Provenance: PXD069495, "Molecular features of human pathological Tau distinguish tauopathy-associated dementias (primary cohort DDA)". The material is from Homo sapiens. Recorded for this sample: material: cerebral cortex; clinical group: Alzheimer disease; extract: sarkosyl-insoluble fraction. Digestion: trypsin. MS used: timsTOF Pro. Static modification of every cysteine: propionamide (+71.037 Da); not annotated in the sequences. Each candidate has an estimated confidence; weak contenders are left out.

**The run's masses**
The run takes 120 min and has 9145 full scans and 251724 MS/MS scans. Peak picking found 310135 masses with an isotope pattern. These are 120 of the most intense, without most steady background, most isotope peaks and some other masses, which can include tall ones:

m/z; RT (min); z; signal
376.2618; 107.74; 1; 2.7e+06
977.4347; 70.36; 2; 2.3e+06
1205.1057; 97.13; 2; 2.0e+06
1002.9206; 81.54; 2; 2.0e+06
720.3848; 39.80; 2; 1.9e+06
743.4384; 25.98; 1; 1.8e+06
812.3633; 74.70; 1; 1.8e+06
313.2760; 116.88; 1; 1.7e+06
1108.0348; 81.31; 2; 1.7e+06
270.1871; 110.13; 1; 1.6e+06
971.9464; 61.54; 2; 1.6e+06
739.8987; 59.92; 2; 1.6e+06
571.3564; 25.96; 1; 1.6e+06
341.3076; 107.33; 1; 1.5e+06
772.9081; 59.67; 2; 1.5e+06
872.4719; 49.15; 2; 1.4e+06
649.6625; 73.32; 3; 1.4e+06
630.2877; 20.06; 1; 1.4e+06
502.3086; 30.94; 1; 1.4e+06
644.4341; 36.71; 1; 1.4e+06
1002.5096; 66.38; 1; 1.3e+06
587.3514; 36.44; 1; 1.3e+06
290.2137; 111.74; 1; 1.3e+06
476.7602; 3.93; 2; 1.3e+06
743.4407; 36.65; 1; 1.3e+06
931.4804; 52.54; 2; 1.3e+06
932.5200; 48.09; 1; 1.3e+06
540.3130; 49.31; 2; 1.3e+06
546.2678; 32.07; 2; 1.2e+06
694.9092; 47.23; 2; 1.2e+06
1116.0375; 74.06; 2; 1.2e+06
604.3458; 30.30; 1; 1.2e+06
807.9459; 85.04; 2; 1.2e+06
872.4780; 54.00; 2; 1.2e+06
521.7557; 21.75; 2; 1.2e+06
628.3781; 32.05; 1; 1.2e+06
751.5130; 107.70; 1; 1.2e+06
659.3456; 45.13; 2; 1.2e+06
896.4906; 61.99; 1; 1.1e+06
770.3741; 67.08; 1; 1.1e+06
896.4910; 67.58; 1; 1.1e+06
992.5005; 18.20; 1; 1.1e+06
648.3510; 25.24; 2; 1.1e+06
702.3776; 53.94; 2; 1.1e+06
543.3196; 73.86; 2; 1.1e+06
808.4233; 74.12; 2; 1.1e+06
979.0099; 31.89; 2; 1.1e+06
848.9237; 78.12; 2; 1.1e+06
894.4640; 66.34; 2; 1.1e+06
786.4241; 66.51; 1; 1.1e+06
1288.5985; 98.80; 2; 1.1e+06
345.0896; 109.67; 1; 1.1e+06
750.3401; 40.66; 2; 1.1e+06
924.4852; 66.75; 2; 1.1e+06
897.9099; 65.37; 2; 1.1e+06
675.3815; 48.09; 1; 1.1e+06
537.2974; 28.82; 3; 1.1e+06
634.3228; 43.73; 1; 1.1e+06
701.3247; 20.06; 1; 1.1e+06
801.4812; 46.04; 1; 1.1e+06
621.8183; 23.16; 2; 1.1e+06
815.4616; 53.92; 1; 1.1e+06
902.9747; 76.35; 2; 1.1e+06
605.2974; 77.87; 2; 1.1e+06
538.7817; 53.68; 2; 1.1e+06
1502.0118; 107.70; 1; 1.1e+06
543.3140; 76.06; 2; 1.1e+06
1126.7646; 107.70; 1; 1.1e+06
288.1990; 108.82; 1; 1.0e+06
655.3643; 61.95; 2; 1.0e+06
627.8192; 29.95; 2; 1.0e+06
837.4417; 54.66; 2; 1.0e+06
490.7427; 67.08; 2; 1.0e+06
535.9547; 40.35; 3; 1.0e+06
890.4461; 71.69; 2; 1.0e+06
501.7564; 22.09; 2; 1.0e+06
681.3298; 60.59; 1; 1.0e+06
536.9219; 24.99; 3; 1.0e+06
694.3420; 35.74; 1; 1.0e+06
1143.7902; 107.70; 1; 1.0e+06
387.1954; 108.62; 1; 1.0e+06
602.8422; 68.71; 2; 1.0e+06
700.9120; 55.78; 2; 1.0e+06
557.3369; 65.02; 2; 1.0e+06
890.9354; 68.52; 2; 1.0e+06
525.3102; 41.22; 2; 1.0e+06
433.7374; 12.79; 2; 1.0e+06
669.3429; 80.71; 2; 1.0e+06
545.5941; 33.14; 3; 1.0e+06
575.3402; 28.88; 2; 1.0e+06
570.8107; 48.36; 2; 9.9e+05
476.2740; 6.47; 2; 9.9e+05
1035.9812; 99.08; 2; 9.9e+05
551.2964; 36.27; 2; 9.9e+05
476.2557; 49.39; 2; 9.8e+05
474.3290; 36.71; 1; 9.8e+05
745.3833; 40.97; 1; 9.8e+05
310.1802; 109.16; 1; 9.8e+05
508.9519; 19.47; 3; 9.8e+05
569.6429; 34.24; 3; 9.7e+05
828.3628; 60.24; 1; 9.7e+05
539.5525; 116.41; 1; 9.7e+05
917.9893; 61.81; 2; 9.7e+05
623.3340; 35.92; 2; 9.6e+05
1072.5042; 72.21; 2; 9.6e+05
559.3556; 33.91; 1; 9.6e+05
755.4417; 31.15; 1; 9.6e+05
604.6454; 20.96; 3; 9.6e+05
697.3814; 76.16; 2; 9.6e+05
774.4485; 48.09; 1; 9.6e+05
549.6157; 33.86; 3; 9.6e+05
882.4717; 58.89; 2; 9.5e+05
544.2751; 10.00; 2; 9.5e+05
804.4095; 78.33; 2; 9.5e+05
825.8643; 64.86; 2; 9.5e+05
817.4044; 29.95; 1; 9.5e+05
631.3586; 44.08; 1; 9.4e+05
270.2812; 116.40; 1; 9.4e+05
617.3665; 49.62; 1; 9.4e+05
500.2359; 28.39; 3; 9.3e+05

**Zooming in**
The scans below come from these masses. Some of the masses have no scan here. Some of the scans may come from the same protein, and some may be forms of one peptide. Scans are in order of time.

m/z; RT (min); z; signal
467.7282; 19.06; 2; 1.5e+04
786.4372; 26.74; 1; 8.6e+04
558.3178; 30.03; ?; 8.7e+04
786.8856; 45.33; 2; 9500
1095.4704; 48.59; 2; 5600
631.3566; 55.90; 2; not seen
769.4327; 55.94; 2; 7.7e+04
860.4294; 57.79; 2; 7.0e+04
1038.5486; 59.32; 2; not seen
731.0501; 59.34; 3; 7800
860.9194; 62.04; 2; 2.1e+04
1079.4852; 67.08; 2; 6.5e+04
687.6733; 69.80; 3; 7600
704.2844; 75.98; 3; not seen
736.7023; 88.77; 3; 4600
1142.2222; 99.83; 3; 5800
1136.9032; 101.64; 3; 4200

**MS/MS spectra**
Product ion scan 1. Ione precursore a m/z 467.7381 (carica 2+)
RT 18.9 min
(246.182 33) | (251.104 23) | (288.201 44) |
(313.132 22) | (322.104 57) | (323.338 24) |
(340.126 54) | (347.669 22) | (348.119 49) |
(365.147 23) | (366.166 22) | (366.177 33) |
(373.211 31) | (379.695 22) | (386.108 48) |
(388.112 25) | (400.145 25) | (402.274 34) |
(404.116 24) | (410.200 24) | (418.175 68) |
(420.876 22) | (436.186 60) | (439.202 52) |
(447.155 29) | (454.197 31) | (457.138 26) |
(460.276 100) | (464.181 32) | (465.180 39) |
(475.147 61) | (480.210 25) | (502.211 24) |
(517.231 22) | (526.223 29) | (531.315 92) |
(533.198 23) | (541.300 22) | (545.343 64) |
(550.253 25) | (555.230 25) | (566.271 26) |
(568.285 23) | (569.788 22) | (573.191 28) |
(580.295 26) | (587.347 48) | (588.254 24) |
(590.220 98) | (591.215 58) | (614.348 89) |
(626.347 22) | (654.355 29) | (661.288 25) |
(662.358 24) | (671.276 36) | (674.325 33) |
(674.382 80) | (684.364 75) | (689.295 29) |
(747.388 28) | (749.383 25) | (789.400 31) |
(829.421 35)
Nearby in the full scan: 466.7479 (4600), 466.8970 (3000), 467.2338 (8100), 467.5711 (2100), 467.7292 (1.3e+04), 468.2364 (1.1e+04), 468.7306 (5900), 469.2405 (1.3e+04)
Suggested sequence: D(-18.01)YSGQGVVK
ID confidence: 0.85
Not ruled out: anything else - 0.15
Fragment assignments: 246.182 [y2], 402.274 [y4], 587.347 [y6], 674.382 [y7], 348.119 [b3], 533.198 [b5], 590.220 [b6], 689.295 [b7], 573.191 [b6-NH3], 671.276 [b7-H2O]

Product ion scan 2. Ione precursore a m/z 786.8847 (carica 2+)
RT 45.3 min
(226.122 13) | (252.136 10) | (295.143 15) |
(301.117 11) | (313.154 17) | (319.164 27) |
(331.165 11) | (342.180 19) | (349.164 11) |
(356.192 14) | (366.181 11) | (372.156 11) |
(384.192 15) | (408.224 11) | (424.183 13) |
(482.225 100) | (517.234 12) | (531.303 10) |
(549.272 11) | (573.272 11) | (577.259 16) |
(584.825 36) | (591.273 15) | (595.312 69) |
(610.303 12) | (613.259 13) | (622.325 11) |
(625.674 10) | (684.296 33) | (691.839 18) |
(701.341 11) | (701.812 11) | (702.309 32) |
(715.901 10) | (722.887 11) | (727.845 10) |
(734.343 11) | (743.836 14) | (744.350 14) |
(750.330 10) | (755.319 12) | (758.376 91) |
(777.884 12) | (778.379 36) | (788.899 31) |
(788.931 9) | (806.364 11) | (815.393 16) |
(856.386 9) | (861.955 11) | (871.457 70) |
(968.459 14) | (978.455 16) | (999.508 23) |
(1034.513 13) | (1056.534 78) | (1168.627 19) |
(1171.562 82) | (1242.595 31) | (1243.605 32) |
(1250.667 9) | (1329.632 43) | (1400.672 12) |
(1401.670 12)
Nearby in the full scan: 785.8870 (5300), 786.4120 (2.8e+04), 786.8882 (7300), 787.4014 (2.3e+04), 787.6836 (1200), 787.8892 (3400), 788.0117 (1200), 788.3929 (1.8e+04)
Suggested sequence: ATASADGQIYIYDGK
ID confidence: 0.99
Fragment assignments: 319.164 [y3], 482.225 [y4], 595.312 [y5], 758.376 [y6], 871.457 [y7], 999.508 [y8], 1056.534 [y9], 1171.562 [y10], 1242.595 [y11], 1329.632 [y12], 1400.672 [y13], 331.165 [b4], 517.234 [b6], 702.309 [b8], 815.393 [b9], 978.455 [b10], 691.839 [y13-H2O^2+], 226.122 [b3-H2O], 313.154 [b4-H2O], 384.192 [b5-H2O], 684.296 [b8-H2O], 777.884 [prec-H2O^2+], 778.379 [prec-NH3^2+], 301.117 [int DGQ], 1243.605 [y11 iso1], 1401.670 [y13 iso1]

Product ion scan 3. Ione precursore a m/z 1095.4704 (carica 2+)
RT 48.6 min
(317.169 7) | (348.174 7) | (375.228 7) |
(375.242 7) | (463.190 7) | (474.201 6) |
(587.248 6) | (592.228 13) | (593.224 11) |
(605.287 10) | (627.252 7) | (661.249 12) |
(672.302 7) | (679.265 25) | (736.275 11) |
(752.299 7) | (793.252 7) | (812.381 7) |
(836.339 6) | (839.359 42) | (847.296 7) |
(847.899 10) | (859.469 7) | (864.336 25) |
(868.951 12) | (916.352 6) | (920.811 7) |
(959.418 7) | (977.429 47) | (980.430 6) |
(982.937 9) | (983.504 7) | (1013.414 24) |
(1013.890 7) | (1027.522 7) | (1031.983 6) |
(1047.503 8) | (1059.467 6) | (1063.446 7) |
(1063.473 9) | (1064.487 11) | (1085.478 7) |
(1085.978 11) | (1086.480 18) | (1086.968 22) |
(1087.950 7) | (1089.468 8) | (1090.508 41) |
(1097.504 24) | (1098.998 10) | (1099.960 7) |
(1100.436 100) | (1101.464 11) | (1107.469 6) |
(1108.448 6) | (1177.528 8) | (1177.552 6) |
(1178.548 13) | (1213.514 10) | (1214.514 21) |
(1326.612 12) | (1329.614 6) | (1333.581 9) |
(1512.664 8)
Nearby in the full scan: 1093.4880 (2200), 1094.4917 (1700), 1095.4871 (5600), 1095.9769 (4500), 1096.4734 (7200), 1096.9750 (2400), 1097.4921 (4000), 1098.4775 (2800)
Suggested sequence: M(+15.99)TVDESGQLISCSM(+15.99)DDTVR
ID confidence: 0.99
Fragment assignments: 375.242 [y3], 605.287 [y5], 839.359 [y7], 1013.414 [y8], 1100.436 [y9], 1213.514 [y10], 1326.612 [y11], 463.190 [b4], 592.228 [b5], 679.265 [b6], 736.275 [b7], 864.336 [b8], 977.429 [b9], 1090.508 [b10], 1177.552 [b11], 661.249 [b6-H2O], 959.418 [b9-H2O], 1333.581 [b12-H2O], 1063.473 [prec-CH4SO^2+], 1086.480 [prec-H2O^2+], 1086.968 [prec-NH3^2+]

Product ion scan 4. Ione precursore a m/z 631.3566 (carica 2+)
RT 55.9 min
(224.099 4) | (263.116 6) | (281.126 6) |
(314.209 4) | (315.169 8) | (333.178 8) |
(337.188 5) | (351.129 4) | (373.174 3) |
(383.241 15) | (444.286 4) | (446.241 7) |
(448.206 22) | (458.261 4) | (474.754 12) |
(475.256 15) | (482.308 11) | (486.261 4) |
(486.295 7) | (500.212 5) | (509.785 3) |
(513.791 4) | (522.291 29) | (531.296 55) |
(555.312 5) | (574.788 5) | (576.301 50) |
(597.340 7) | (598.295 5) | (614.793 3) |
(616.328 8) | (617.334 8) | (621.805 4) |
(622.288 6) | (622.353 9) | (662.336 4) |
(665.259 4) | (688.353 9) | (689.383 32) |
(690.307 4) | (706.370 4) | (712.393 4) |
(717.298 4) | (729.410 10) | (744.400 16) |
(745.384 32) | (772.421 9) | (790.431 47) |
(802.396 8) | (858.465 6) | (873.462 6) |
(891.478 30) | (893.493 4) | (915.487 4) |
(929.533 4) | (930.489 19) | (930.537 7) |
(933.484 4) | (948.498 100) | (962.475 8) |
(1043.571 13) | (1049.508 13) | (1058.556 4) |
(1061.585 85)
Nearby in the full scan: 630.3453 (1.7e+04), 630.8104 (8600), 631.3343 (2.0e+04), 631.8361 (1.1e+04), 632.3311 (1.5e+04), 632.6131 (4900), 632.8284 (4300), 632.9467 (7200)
Suggested sequence: SILGTTLKDEGK
ID confidence: 0.99
Fragment assignments: 333.178 [y3], 448.206 [y4], 576.301 [y5], 689.383 [y6], 790.431 [y7], 891.478 [y8], 446.241 [y8^2+], 948.498 [y9], 474.754 [y9^2+], 1061.585 [y10], 531.296 [y10^2+], 314.209 [b3], 929.533 [b9], 315.169 [y3-H2O], 772.421 [y7-H2O], 873.462 [y8-H2O], 930.489 [y9-H2O], 1043.571 [y10-H2O], 522.291 [y10-H2O^2+], 555.312 [b6-H2O], 622.353 [prec-H2O^2+], 373.174 [int KDE], 458.261 [int TLKD]

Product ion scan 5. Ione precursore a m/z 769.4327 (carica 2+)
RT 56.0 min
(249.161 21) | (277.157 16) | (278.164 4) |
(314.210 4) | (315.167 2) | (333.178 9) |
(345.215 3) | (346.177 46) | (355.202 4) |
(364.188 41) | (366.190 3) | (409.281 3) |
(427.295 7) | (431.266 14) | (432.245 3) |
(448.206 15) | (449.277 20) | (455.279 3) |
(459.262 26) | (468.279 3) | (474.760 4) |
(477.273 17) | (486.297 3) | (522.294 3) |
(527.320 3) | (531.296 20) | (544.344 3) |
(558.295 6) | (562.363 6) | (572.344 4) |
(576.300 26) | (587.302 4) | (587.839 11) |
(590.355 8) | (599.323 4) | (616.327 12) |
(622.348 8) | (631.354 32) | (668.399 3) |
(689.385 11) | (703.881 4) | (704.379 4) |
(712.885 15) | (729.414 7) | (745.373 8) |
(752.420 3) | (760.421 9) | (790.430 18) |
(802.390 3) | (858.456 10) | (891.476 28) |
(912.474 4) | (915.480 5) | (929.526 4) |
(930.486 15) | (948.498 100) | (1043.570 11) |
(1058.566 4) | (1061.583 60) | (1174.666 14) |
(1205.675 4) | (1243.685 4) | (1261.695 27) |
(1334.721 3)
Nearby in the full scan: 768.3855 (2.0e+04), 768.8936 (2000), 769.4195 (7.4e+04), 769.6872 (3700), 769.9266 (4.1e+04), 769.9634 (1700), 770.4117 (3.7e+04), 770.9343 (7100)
Compared with scan 4, the neutral mass is about 276.15 Da heavier. Shared peaks include scan 4's y5, y6, y7, y8, y9, y9^2+, y10 and y10^2+. Shifted by that mass: scan 4's b3 to 590.355 (b5 here), b9 to 1205.675 (b11 here).
Suggested sequence: LYSILGTTLKDEGK
ID confidence: 0.99
Fragment assignments: 333.178 [y3], 448.206 [y4], 576.300 [y5], 689.385 [y6], 790.430 [y7], 891.476 [y8], 948.498 [y9], 474.760 [y9^2+], 1061.583 [y10], 531.296 [y10^2+], 1174.666 [y11], 587.839 [y11^2+], 1261.695 [y12], 631.354 [y12^2+], 712.885 [y13^2+], 277.157 [b2], 364.188 [b3], 477.273 [b4], 590.355 [b5], 1205.675 [b11], 1334.721 [b12], 315.167 [y3-H2O], 558.295 [y5-H2O], 930.486 [y9-H2O], 1043.570 [y10-H2O], 522.294 [y10-H2O^2+], 1243.685 [y12-H2O], 622.348 [y12-H2O^2+], 703.881 [y13-H2O^2+], 704.379 [y13-NH3^2+], 346.177 [b3-H2O], 459.262 [b4-H2O], 572.344 [b5-H2O], 249.161 [a2], 449.277 [a4], 562.363 [a5], 760.421 [prec-H2O^2+], 314.210 [int SIL]

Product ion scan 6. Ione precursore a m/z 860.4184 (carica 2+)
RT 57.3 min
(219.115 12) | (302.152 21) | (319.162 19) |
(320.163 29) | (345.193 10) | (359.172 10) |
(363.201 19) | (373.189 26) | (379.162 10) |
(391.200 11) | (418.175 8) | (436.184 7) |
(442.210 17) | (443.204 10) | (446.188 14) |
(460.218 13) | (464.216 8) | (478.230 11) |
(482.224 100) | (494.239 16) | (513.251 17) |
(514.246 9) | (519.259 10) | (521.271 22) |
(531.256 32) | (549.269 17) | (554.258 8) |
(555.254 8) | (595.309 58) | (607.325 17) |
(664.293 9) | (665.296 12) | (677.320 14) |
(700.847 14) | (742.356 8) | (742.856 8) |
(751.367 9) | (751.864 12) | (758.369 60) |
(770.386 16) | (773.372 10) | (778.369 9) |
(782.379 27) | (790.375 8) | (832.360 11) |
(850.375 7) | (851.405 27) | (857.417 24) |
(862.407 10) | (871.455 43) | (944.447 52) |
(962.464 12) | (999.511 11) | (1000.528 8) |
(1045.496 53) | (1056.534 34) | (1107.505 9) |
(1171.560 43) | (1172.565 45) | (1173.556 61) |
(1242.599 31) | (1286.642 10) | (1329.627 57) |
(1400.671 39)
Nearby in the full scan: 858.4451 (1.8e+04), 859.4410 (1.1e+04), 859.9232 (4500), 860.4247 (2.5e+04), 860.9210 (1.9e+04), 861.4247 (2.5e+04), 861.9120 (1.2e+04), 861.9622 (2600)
Against scan 2, this peptide measures about 147.07 Da heavier. The peaks in common include scan 2's y6, y7, y8, y9, y10, y11, y12 and y13. Moved by the same mass: scan 2's b4 to 478.230 (b5 here), b6 to 664.293 (b7 here), b9 to 962.464 (b10 here).
Suggested sequence: FATASADGQIYIYDGK
ID confidence: 0.99
Fragment assignments: 319.162 [y3], 482.224 [y4], 595.309 [y5], 758.369 [y6], 871.455 [y7], 999.511 [y8], 1056.534 [y9], 1171.560 [y10], 1242.599 [y11], 1329.627 [y12], 1400.671 [y13], 700.847 [y13^2+], 751.367 [y14^2+], 219.115 [b2], 320.163 [b3], 391.200 [b4], 478.230 [b5], 549.269 [b6], 664.293 [b7], 962.464 [b10], 464.216 [y4-H2O], 742.356 [y14-H2O^2+], 742.856 [y14-NH3^2+], 778.369 [y15-NH3^2+], 302.152 [b3-H2O], 373.189 [b4-H2O], 460.218 [b5-H2O], 531.256 [b6-H2O], 832.360 [b9-NH3], 944.447 [b10-H2O], 1107.505 [b11-H2O], 521.271 [a6], 851.405 [prec-H2O^2+], 751.864 [y14^2+ iso1], 1172.565 [y10 iso1]
Probable co-eluting peptide: SAYGGLQTSSYLMSTR [z=2] - 363.201 [y3], 379.162 [b4], 436.184 [b5], 494.239 [y4], 607.325 [y5], 770.386 [y6], 857.417 [y7], 1045.496 [y9], 1173.556 [y10], 1286.642 [y11]

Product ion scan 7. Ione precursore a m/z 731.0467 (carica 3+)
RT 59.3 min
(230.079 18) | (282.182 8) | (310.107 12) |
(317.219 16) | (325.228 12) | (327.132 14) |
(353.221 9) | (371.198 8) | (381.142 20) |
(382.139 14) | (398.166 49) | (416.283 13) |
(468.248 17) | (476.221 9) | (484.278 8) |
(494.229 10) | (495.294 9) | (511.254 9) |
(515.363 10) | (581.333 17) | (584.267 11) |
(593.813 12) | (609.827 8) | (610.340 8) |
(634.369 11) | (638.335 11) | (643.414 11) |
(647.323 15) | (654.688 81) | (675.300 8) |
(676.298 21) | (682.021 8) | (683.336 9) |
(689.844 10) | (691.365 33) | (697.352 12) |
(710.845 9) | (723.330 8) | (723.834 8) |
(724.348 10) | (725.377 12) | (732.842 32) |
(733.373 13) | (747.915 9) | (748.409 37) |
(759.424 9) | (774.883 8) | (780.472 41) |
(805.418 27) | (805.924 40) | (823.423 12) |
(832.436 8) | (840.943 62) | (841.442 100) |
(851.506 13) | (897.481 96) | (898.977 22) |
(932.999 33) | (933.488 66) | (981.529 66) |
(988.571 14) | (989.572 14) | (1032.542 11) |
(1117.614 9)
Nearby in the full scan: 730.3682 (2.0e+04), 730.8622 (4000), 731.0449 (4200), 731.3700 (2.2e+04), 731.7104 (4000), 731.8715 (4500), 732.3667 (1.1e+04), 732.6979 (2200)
Suggested sequence: DNPALADIYTEHAHQVVVAK
ID confidence: 0.99
Fragment assignments: 317.219 [y3], 416.283 [y4], 515.363 [y5], 643.414 [y6], 780.472 [y7], 851.506 [y8], 988.571 [y9], 1117.614 [y10], 609.827 [y11^2+], 691.365 [y12^2+], 747.915 [y13^2+], 805.418 [y14^2+], 840.943 [y15^2+], 897.481 [y16^2+], 932.999 [y17^2+], 981.529 [y18^2+], 654.688 [y18^3+], 230.079 [b2], 327.132 [b3], 398.166 [b4], 511.254 [b5], 832.436 [y15-NH3^2+], 310.107 [b3-NH3], 381.142 [b4-NH3], 494.229 [b5-NH3], 725.377 [prec-NH3^3+], 282.182 [int PAL], 353.221 [int PALA], 468.248 [int PALAD], 581.333 [int PALADI], 805.924 [y14^2+ iso1], 841.442 [y15^2+ iso1], 989.572 [y9 iso1]

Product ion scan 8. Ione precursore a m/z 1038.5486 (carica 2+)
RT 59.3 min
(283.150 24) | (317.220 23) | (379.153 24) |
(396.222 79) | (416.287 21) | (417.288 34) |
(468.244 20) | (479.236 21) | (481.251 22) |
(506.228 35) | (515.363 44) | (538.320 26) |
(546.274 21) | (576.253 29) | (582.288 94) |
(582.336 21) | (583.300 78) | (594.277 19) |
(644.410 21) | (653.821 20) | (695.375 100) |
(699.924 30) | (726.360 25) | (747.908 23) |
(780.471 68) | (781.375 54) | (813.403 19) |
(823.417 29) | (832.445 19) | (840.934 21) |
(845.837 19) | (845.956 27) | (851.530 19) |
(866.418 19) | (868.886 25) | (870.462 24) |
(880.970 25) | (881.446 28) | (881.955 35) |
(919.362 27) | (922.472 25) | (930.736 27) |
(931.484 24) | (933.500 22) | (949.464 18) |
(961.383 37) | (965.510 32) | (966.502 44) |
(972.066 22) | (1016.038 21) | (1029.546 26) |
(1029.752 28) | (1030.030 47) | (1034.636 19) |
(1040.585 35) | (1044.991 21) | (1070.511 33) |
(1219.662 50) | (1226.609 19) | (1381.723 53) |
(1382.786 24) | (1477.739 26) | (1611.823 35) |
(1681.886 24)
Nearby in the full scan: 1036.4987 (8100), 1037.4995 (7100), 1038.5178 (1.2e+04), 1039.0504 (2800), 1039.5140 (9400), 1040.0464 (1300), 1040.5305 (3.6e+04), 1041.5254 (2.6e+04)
Against scan 7, the neutral mass is about 115.04 Da lighter. Shared peaks include scan 7's y3, y4, y5, y7, y13^2+ and y15^2+. Moved by the same mass: scan 7's b5 to 396.222 (b4 here).
Suggested sequence: NPALADIYTEHAHQVVVAK
ID confidence: 0.80
Not ruled out: anything else - 0.20
Fragment assignments: 317.220 [y3], 416.287 [y4], 515.363 [y5], 780.471 [y7], 1381.723 [y12], 747.908 [y13^2+], 840.934 [y15^2+], 396.222 [b4], 582.288 [b6], 695.375 [b7], 781.375 [b14^2+], 965.510 [b18^2+], 1070.511 [b10-H2O], 1029.546 [prec-H2O^2+], 1030.030 [prec-NH3^2+], 468.244 [int PALAD]

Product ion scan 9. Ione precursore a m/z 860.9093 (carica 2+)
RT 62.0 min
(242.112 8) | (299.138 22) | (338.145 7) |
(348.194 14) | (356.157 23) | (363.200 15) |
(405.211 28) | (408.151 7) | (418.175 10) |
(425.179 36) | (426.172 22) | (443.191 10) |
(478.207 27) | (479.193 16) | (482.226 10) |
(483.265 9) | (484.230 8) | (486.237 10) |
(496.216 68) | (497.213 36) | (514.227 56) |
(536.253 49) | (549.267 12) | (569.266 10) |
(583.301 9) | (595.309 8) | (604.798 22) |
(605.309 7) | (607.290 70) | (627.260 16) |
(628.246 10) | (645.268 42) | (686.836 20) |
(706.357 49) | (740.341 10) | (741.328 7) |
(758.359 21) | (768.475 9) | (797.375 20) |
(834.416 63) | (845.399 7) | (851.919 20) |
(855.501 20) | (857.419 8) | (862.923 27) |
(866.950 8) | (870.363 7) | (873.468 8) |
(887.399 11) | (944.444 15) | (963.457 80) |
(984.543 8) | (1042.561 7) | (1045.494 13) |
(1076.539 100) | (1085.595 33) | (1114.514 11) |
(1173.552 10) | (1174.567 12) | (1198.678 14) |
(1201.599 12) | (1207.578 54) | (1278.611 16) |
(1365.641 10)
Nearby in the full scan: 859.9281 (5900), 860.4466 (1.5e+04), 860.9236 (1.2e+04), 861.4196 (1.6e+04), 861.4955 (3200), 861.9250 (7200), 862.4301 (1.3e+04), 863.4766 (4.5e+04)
Suggested sequence: not identified

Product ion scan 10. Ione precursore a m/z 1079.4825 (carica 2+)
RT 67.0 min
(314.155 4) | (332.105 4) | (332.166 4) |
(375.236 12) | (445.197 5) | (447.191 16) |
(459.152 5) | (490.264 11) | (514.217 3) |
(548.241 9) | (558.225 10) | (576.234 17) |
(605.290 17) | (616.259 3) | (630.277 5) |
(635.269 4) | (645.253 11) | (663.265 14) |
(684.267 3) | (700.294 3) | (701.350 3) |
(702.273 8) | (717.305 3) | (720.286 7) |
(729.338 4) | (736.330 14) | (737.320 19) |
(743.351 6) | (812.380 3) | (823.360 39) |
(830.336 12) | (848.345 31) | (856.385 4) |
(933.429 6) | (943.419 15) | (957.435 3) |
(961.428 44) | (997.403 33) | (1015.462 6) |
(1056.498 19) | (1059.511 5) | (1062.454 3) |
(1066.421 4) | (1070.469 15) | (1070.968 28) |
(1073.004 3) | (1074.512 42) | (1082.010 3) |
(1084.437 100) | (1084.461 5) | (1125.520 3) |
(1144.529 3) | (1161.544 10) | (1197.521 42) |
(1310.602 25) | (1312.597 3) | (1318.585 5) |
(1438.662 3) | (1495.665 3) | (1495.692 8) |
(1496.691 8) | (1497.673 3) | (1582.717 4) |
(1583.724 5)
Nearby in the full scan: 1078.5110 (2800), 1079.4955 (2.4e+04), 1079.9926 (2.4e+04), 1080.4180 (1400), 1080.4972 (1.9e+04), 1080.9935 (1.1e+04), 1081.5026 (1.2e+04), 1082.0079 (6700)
Suggested sequence: MTVDESGQLISCSMDDTVR
ID confidence: 0.99
Fragment assignments: 375.236 [y3], 490.264 [y4], 605.290 [y5], 736.330 [y6], 823.360 [y7], 997.403 [y8], 1084.437 [y9], 1197.521 [y10], 1310.602 [y11], 1438.662 [y12], 1495.692 [y13], 1582.717 [y14], 856.385 [y15^2+], 332.166 [b3], 447.191 [b4], 576.234 [b5], 663.265 [b6], 720.286 [b7], 848.345 [b8], 961.428 [b9], 1074.512 [b10], 1161.544 [b11], 1066.421 [y9-H2O], 314.155 [b3-H2O], 558.225 [b5-H2O], 645.253 [b6-H2O], 702.273 [b7-H2O], 830.336 [b8-H2O], 943.419 [b9-H2O], 1056.498 [b10-H2O], 1144.529 [b11-NH3], 548.241 [a5], 635.269 [a6], 933.429 [a9], 1070.469 [prec-H2O^2+], 1070.968 [prec-NH3^2+], 1496.691 [y13 iso1], 1583.724 [y14 iso1]

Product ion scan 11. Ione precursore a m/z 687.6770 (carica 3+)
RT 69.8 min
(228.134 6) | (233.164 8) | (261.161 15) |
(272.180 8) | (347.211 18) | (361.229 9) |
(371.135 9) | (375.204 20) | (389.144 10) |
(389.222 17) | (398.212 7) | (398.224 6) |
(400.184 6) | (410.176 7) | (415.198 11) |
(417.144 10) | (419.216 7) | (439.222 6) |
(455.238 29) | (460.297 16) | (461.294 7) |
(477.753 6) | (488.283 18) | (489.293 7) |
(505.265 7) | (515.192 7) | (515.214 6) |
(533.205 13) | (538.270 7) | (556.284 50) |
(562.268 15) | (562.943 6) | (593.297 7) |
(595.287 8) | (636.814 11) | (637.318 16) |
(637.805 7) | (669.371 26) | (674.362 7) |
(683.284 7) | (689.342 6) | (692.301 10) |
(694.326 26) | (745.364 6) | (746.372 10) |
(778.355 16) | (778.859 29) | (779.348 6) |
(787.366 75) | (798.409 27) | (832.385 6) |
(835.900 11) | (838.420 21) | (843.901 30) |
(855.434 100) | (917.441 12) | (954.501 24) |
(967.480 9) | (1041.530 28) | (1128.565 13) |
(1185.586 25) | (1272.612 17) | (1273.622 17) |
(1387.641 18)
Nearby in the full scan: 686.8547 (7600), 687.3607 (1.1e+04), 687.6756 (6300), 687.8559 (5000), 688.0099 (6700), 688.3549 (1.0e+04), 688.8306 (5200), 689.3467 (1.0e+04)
Suggested sequence: GAVFLWDSGSSVGEITGHNK
ID confidence: 0.99
Fragment assignments: 398.212 [y3], 455.238 [y4], 556.284 [y5], 669.371 [y6], 798.409 [y7], 855.434 [y8], 954.501 [y9], 477.753 [y9^2+], 1041.530 [y10], 1128.565 [y11], 1185.586 [y12], 593.297 [y12^2+], 1272.612 [y13], 636.814 [y13^2+], 1387.641 [y14], 694.326 [y14^2+], 787.366 [y15^2+], 843.901 [y16^2+], 917.441 [y17^2+], 228.134 [b3], 375.204 [b4], 488.283 [b5], 674.362 [b6], 538.270 [y5-H2O], 419.216 [y8-H2O^2+], 778.355 [y15-H2O^2+], 778.859 [y15-NH3^2+], 233.164 [int FL-CO], 261.161 [int FL], 371.135 [int WDS-H2O], 389.144 [int WDS], 410.176 [int TGHN], 415.198 [int LWD], 562.268 [int FLWD], 637.318 [y13^2+ iso1], 1273.622 [y13 iso1]

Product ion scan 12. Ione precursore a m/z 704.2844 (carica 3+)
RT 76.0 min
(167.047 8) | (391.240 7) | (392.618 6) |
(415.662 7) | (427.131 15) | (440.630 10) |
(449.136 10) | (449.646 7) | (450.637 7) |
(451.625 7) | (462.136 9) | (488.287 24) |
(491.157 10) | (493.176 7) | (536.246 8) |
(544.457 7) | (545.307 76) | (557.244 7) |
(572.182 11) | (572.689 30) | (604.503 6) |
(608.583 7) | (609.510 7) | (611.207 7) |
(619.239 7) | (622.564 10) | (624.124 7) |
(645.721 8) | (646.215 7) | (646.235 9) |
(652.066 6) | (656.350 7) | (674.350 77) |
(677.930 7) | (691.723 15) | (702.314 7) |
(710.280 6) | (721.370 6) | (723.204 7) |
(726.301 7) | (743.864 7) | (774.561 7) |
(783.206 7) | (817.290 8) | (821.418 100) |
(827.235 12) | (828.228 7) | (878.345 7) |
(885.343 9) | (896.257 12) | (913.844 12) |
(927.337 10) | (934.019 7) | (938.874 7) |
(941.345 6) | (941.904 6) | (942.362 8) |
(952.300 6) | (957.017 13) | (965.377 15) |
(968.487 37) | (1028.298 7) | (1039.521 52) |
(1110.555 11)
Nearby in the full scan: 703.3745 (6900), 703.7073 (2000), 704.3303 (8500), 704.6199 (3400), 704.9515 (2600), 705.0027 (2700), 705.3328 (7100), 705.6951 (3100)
Suggested sequence: LATGSDDNCAAFFEGPPFK and an iron(III) ion in place of three protons (+52.911 Da), position not fixed by the fragments
ID confidence: 0.90
Fragment assignments: 488.287 [y4], 545.307 [y5], 674.350 [y6], 821.418 [y7], 968.487 [y8], 1039.521 [y9], 1110.555 [y10], 827.235 [b8]

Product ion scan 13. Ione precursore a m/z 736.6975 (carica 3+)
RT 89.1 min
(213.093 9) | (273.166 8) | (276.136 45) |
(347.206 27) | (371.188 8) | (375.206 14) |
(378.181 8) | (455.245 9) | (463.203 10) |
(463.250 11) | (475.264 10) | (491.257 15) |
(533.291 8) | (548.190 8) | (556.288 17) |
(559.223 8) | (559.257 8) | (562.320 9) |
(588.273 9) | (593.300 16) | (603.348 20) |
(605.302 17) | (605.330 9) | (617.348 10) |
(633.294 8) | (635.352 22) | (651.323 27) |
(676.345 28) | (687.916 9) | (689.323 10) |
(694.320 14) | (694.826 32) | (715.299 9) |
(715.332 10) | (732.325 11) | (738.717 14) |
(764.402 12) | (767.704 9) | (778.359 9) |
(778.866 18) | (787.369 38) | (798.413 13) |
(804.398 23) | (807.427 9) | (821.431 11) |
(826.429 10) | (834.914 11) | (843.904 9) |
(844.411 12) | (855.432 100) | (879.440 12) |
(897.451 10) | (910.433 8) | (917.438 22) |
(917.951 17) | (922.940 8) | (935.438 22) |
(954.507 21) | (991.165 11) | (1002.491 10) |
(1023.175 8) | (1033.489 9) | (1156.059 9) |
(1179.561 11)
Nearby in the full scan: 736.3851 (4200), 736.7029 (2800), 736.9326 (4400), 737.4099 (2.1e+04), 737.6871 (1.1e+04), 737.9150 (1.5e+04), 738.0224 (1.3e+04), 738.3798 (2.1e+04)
Against scan 11, the neutral mass is about 147.06 Da heavier. Recurring here: that scan's y7, y8, y9, y12^2+, y14^2+, y15^2+, y16^2+ and y17^2+. Moved by the same mass: scan 11's b3 to 375.206 (b4 here), b5 to 635.352 (b6 here), b6 to 821.431 (b7 here).
Suggested sequence: FGAVFLWDSGSSVGEITGHNK
ID confidence: 0.99
Fragment assignments: 455.245 [y4], 556.288 [y5], 798.413 [y7], 855.432 [y8], 954.507 [y9], 593.300 [y12^2+], 694.320 [y14^2+], 787.369 [y15^2+], 843.904 [y16^2+], 917.438 [y17^2+], 1002.491 [y19^2+], 276.136 [b3], 375.206 [b4], 635.352 [b6], 821.431 [b7], 778.359 [y15-H2O^2+], 778.866 [y15-NH3^2+], 834.914 [y16-H2O^2+], 617.348 [b6-H2O], 347.206 [a4], 844.411 [y16^2+ iso1]

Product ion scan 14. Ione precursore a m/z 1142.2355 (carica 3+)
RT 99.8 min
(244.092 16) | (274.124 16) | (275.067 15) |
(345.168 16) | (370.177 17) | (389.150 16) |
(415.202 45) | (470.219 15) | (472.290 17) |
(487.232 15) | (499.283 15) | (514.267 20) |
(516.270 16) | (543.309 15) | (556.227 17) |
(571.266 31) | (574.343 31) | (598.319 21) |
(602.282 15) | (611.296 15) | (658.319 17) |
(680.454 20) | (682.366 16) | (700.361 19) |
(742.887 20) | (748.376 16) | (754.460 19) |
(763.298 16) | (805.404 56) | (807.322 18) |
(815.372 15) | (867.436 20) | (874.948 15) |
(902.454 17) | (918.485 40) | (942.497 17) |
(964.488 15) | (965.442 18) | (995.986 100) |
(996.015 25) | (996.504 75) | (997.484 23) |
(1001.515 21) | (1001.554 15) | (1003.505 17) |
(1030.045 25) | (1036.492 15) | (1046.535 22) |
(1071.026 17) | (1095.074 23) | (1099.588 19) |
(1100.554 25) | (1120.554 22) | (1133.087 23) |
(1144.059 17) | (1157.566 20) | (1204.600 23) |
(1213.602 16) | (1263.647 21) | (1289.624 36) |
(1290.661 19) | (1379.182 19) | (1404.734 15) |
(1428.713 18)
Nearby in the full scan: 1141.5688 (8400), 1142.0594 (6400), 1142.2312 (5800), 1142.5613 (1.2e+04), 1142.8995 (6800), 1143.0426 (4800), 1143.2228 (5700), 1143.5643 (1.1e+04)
Suggested sequence: IWDVSVNSVVSTFPM(+15.99)GSTVLDQQLGCLWQK
ID confidence: 0.90
Fragment assignments: 574.343 [y4], 748.376 [y5], 805.404 [y6], 918.485 [y7], 1046.535 [y8], 1289.624 [y10], 995.986 [y17^2+], 415.202 [b3], 514.267 [b4], 700.361 [b6], 1099.588 [b10], 1157.566 [y9-NH3], 742.887 [y12-NH3^2+], 1204.600 [y21-NH3^2+], 682.366 [b6-H2O], 389.150 [int PM(+15.99)GS]

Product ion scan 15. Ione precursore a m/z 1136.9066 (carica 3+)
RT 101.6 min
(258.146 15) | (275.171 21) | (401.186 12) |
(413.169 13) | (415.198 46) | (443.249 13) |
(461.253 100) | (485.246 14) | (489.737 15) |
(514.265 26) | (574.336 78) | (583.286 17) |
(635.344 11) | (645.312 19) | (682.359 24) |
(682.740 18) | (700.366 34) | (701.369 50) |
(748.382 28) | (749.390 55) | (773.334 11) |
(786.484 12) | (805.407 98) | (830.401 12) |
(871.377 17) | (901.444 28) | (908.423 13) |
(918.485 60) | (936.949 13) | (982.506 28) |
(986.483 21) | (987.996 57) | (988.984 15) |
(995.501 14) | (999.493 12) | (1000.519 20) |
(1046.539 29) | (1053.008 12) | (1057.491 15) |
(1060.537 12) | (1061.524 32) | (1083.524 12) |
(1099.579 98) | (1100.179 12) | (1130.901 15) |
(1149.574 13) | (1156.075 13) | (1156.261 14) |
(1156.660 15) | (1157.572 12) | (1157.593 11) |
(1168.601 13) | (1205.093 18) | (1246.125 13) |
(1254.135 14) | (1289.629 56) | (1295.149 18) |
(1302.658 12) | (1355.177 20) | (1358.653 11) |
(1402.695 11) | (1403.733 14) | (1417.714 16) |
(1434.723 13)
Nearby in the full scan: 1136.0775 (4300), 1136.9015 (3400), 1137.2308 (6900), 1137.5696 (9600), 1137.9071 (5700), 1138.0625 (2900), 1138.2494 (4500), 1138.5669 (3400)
Compared with scan 14, the neutral mass is about 15.99 Da lighter. Shared peaks include that scan's b6, b10, y4, y5, y6, y7, y8 and y10. Moved by the same mass, divided by the ion's charge: scan 14's y17^2+ to 987.996.
Suggested sequence: IWDVSVNSVVSTFPMGSTVLDQQLGCLWQK
ID confidence: 0.99
Fragment assignments: 275.171 [y2], 461.253 [y3], 574.336 [y4], 748.382 [y5], 805.407 [y6], 918.485 [y7], 1046.539 [y8], 1289.629 [y10], 645.312 [y10^2+], 1402.695 [y11], 987.996 [y17^2+], 1061.524 [y18^2+], 1205.093 [y21^2+], 1355.177 [y24^2+], 415.198 [b3], 514.265 [b4], 700.366 [b6], 901.444 [b8], 1000.519 [b9], 1099.579 [b10], 1434.723 [b13], 258.146 [y2-NH3], 1157.572 [y9-NH3], 1053.008 [y18-NH3^2+], 1246.125 [y22-NH3^2+], 583.286 [b5-H2O], 682.359 [b6-H2O], 982.506 [b9-H2O], 1168.601 [b11-H2O], 1417.714 [b13-NH3], 1130.901 [prec-H2O^3+]

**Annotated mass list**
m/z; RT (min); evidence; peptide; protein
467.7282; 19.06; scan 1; D(-18.01)YSGQGVVK; WDR1
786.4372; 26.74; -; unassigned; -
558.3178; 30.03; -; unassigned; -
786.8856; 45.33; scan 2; ATASADGQIYIYDGK; WDR1
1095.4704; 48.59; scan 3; M(+15.99)TVDESGQLISCSM(+15.99)DDTVR; WDR1
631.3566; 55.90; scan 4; SILGTTLKDEGK; WDR1
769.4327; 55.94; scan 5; LYSILGTTLKDEGK; WDR1
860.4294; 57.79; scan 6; FATASADGQIYIYDGK; WDR1
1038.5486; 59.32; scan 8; NPALADIYTEHAHQVVVAK (uncertain); WDR1, if the peptide is right
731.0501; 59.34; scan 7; DNPALADIYTEHAHQVVVAK; WDR1
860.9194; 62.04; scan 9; unassigned; -
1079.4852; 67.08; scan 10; MTVDESGQLISCSMDDTVR; WDR1
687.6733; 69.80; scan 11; GAVFLWDSGSSVGEITGHNK; WDR1
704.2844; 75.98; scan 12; LATGSDDNCAAFFEGPPFK, carrying an iron(III) ion in place of three protons (+52.911 Da) at an undetermined site; WDR1
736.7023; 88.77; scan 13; FGAVFLWDSGSSVGEITGHNK; WDR1
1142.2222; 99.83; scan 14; IWDVSVNSVVSTFPM(+15.99)GSTVLDQQLGCLWQK; WDR1
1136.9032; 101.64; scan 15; IWDVSVNSVVSTFPMGSTVLDQQLGCLWQK; WDR1

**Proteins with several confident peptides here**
- Scans 1, 2, 3, 4, 5, 6, 7, 10, 11, 12, 13, 14 and 15: 11 peptides of WD repeat-containing protein 1 (WDR1, O75083). These scans cover residues 46-65, 127-147, 162-180, 204-219, 260-289, 371-389, 397-405 and 471-484 of its 606 residues. Scan 8 may belong here too.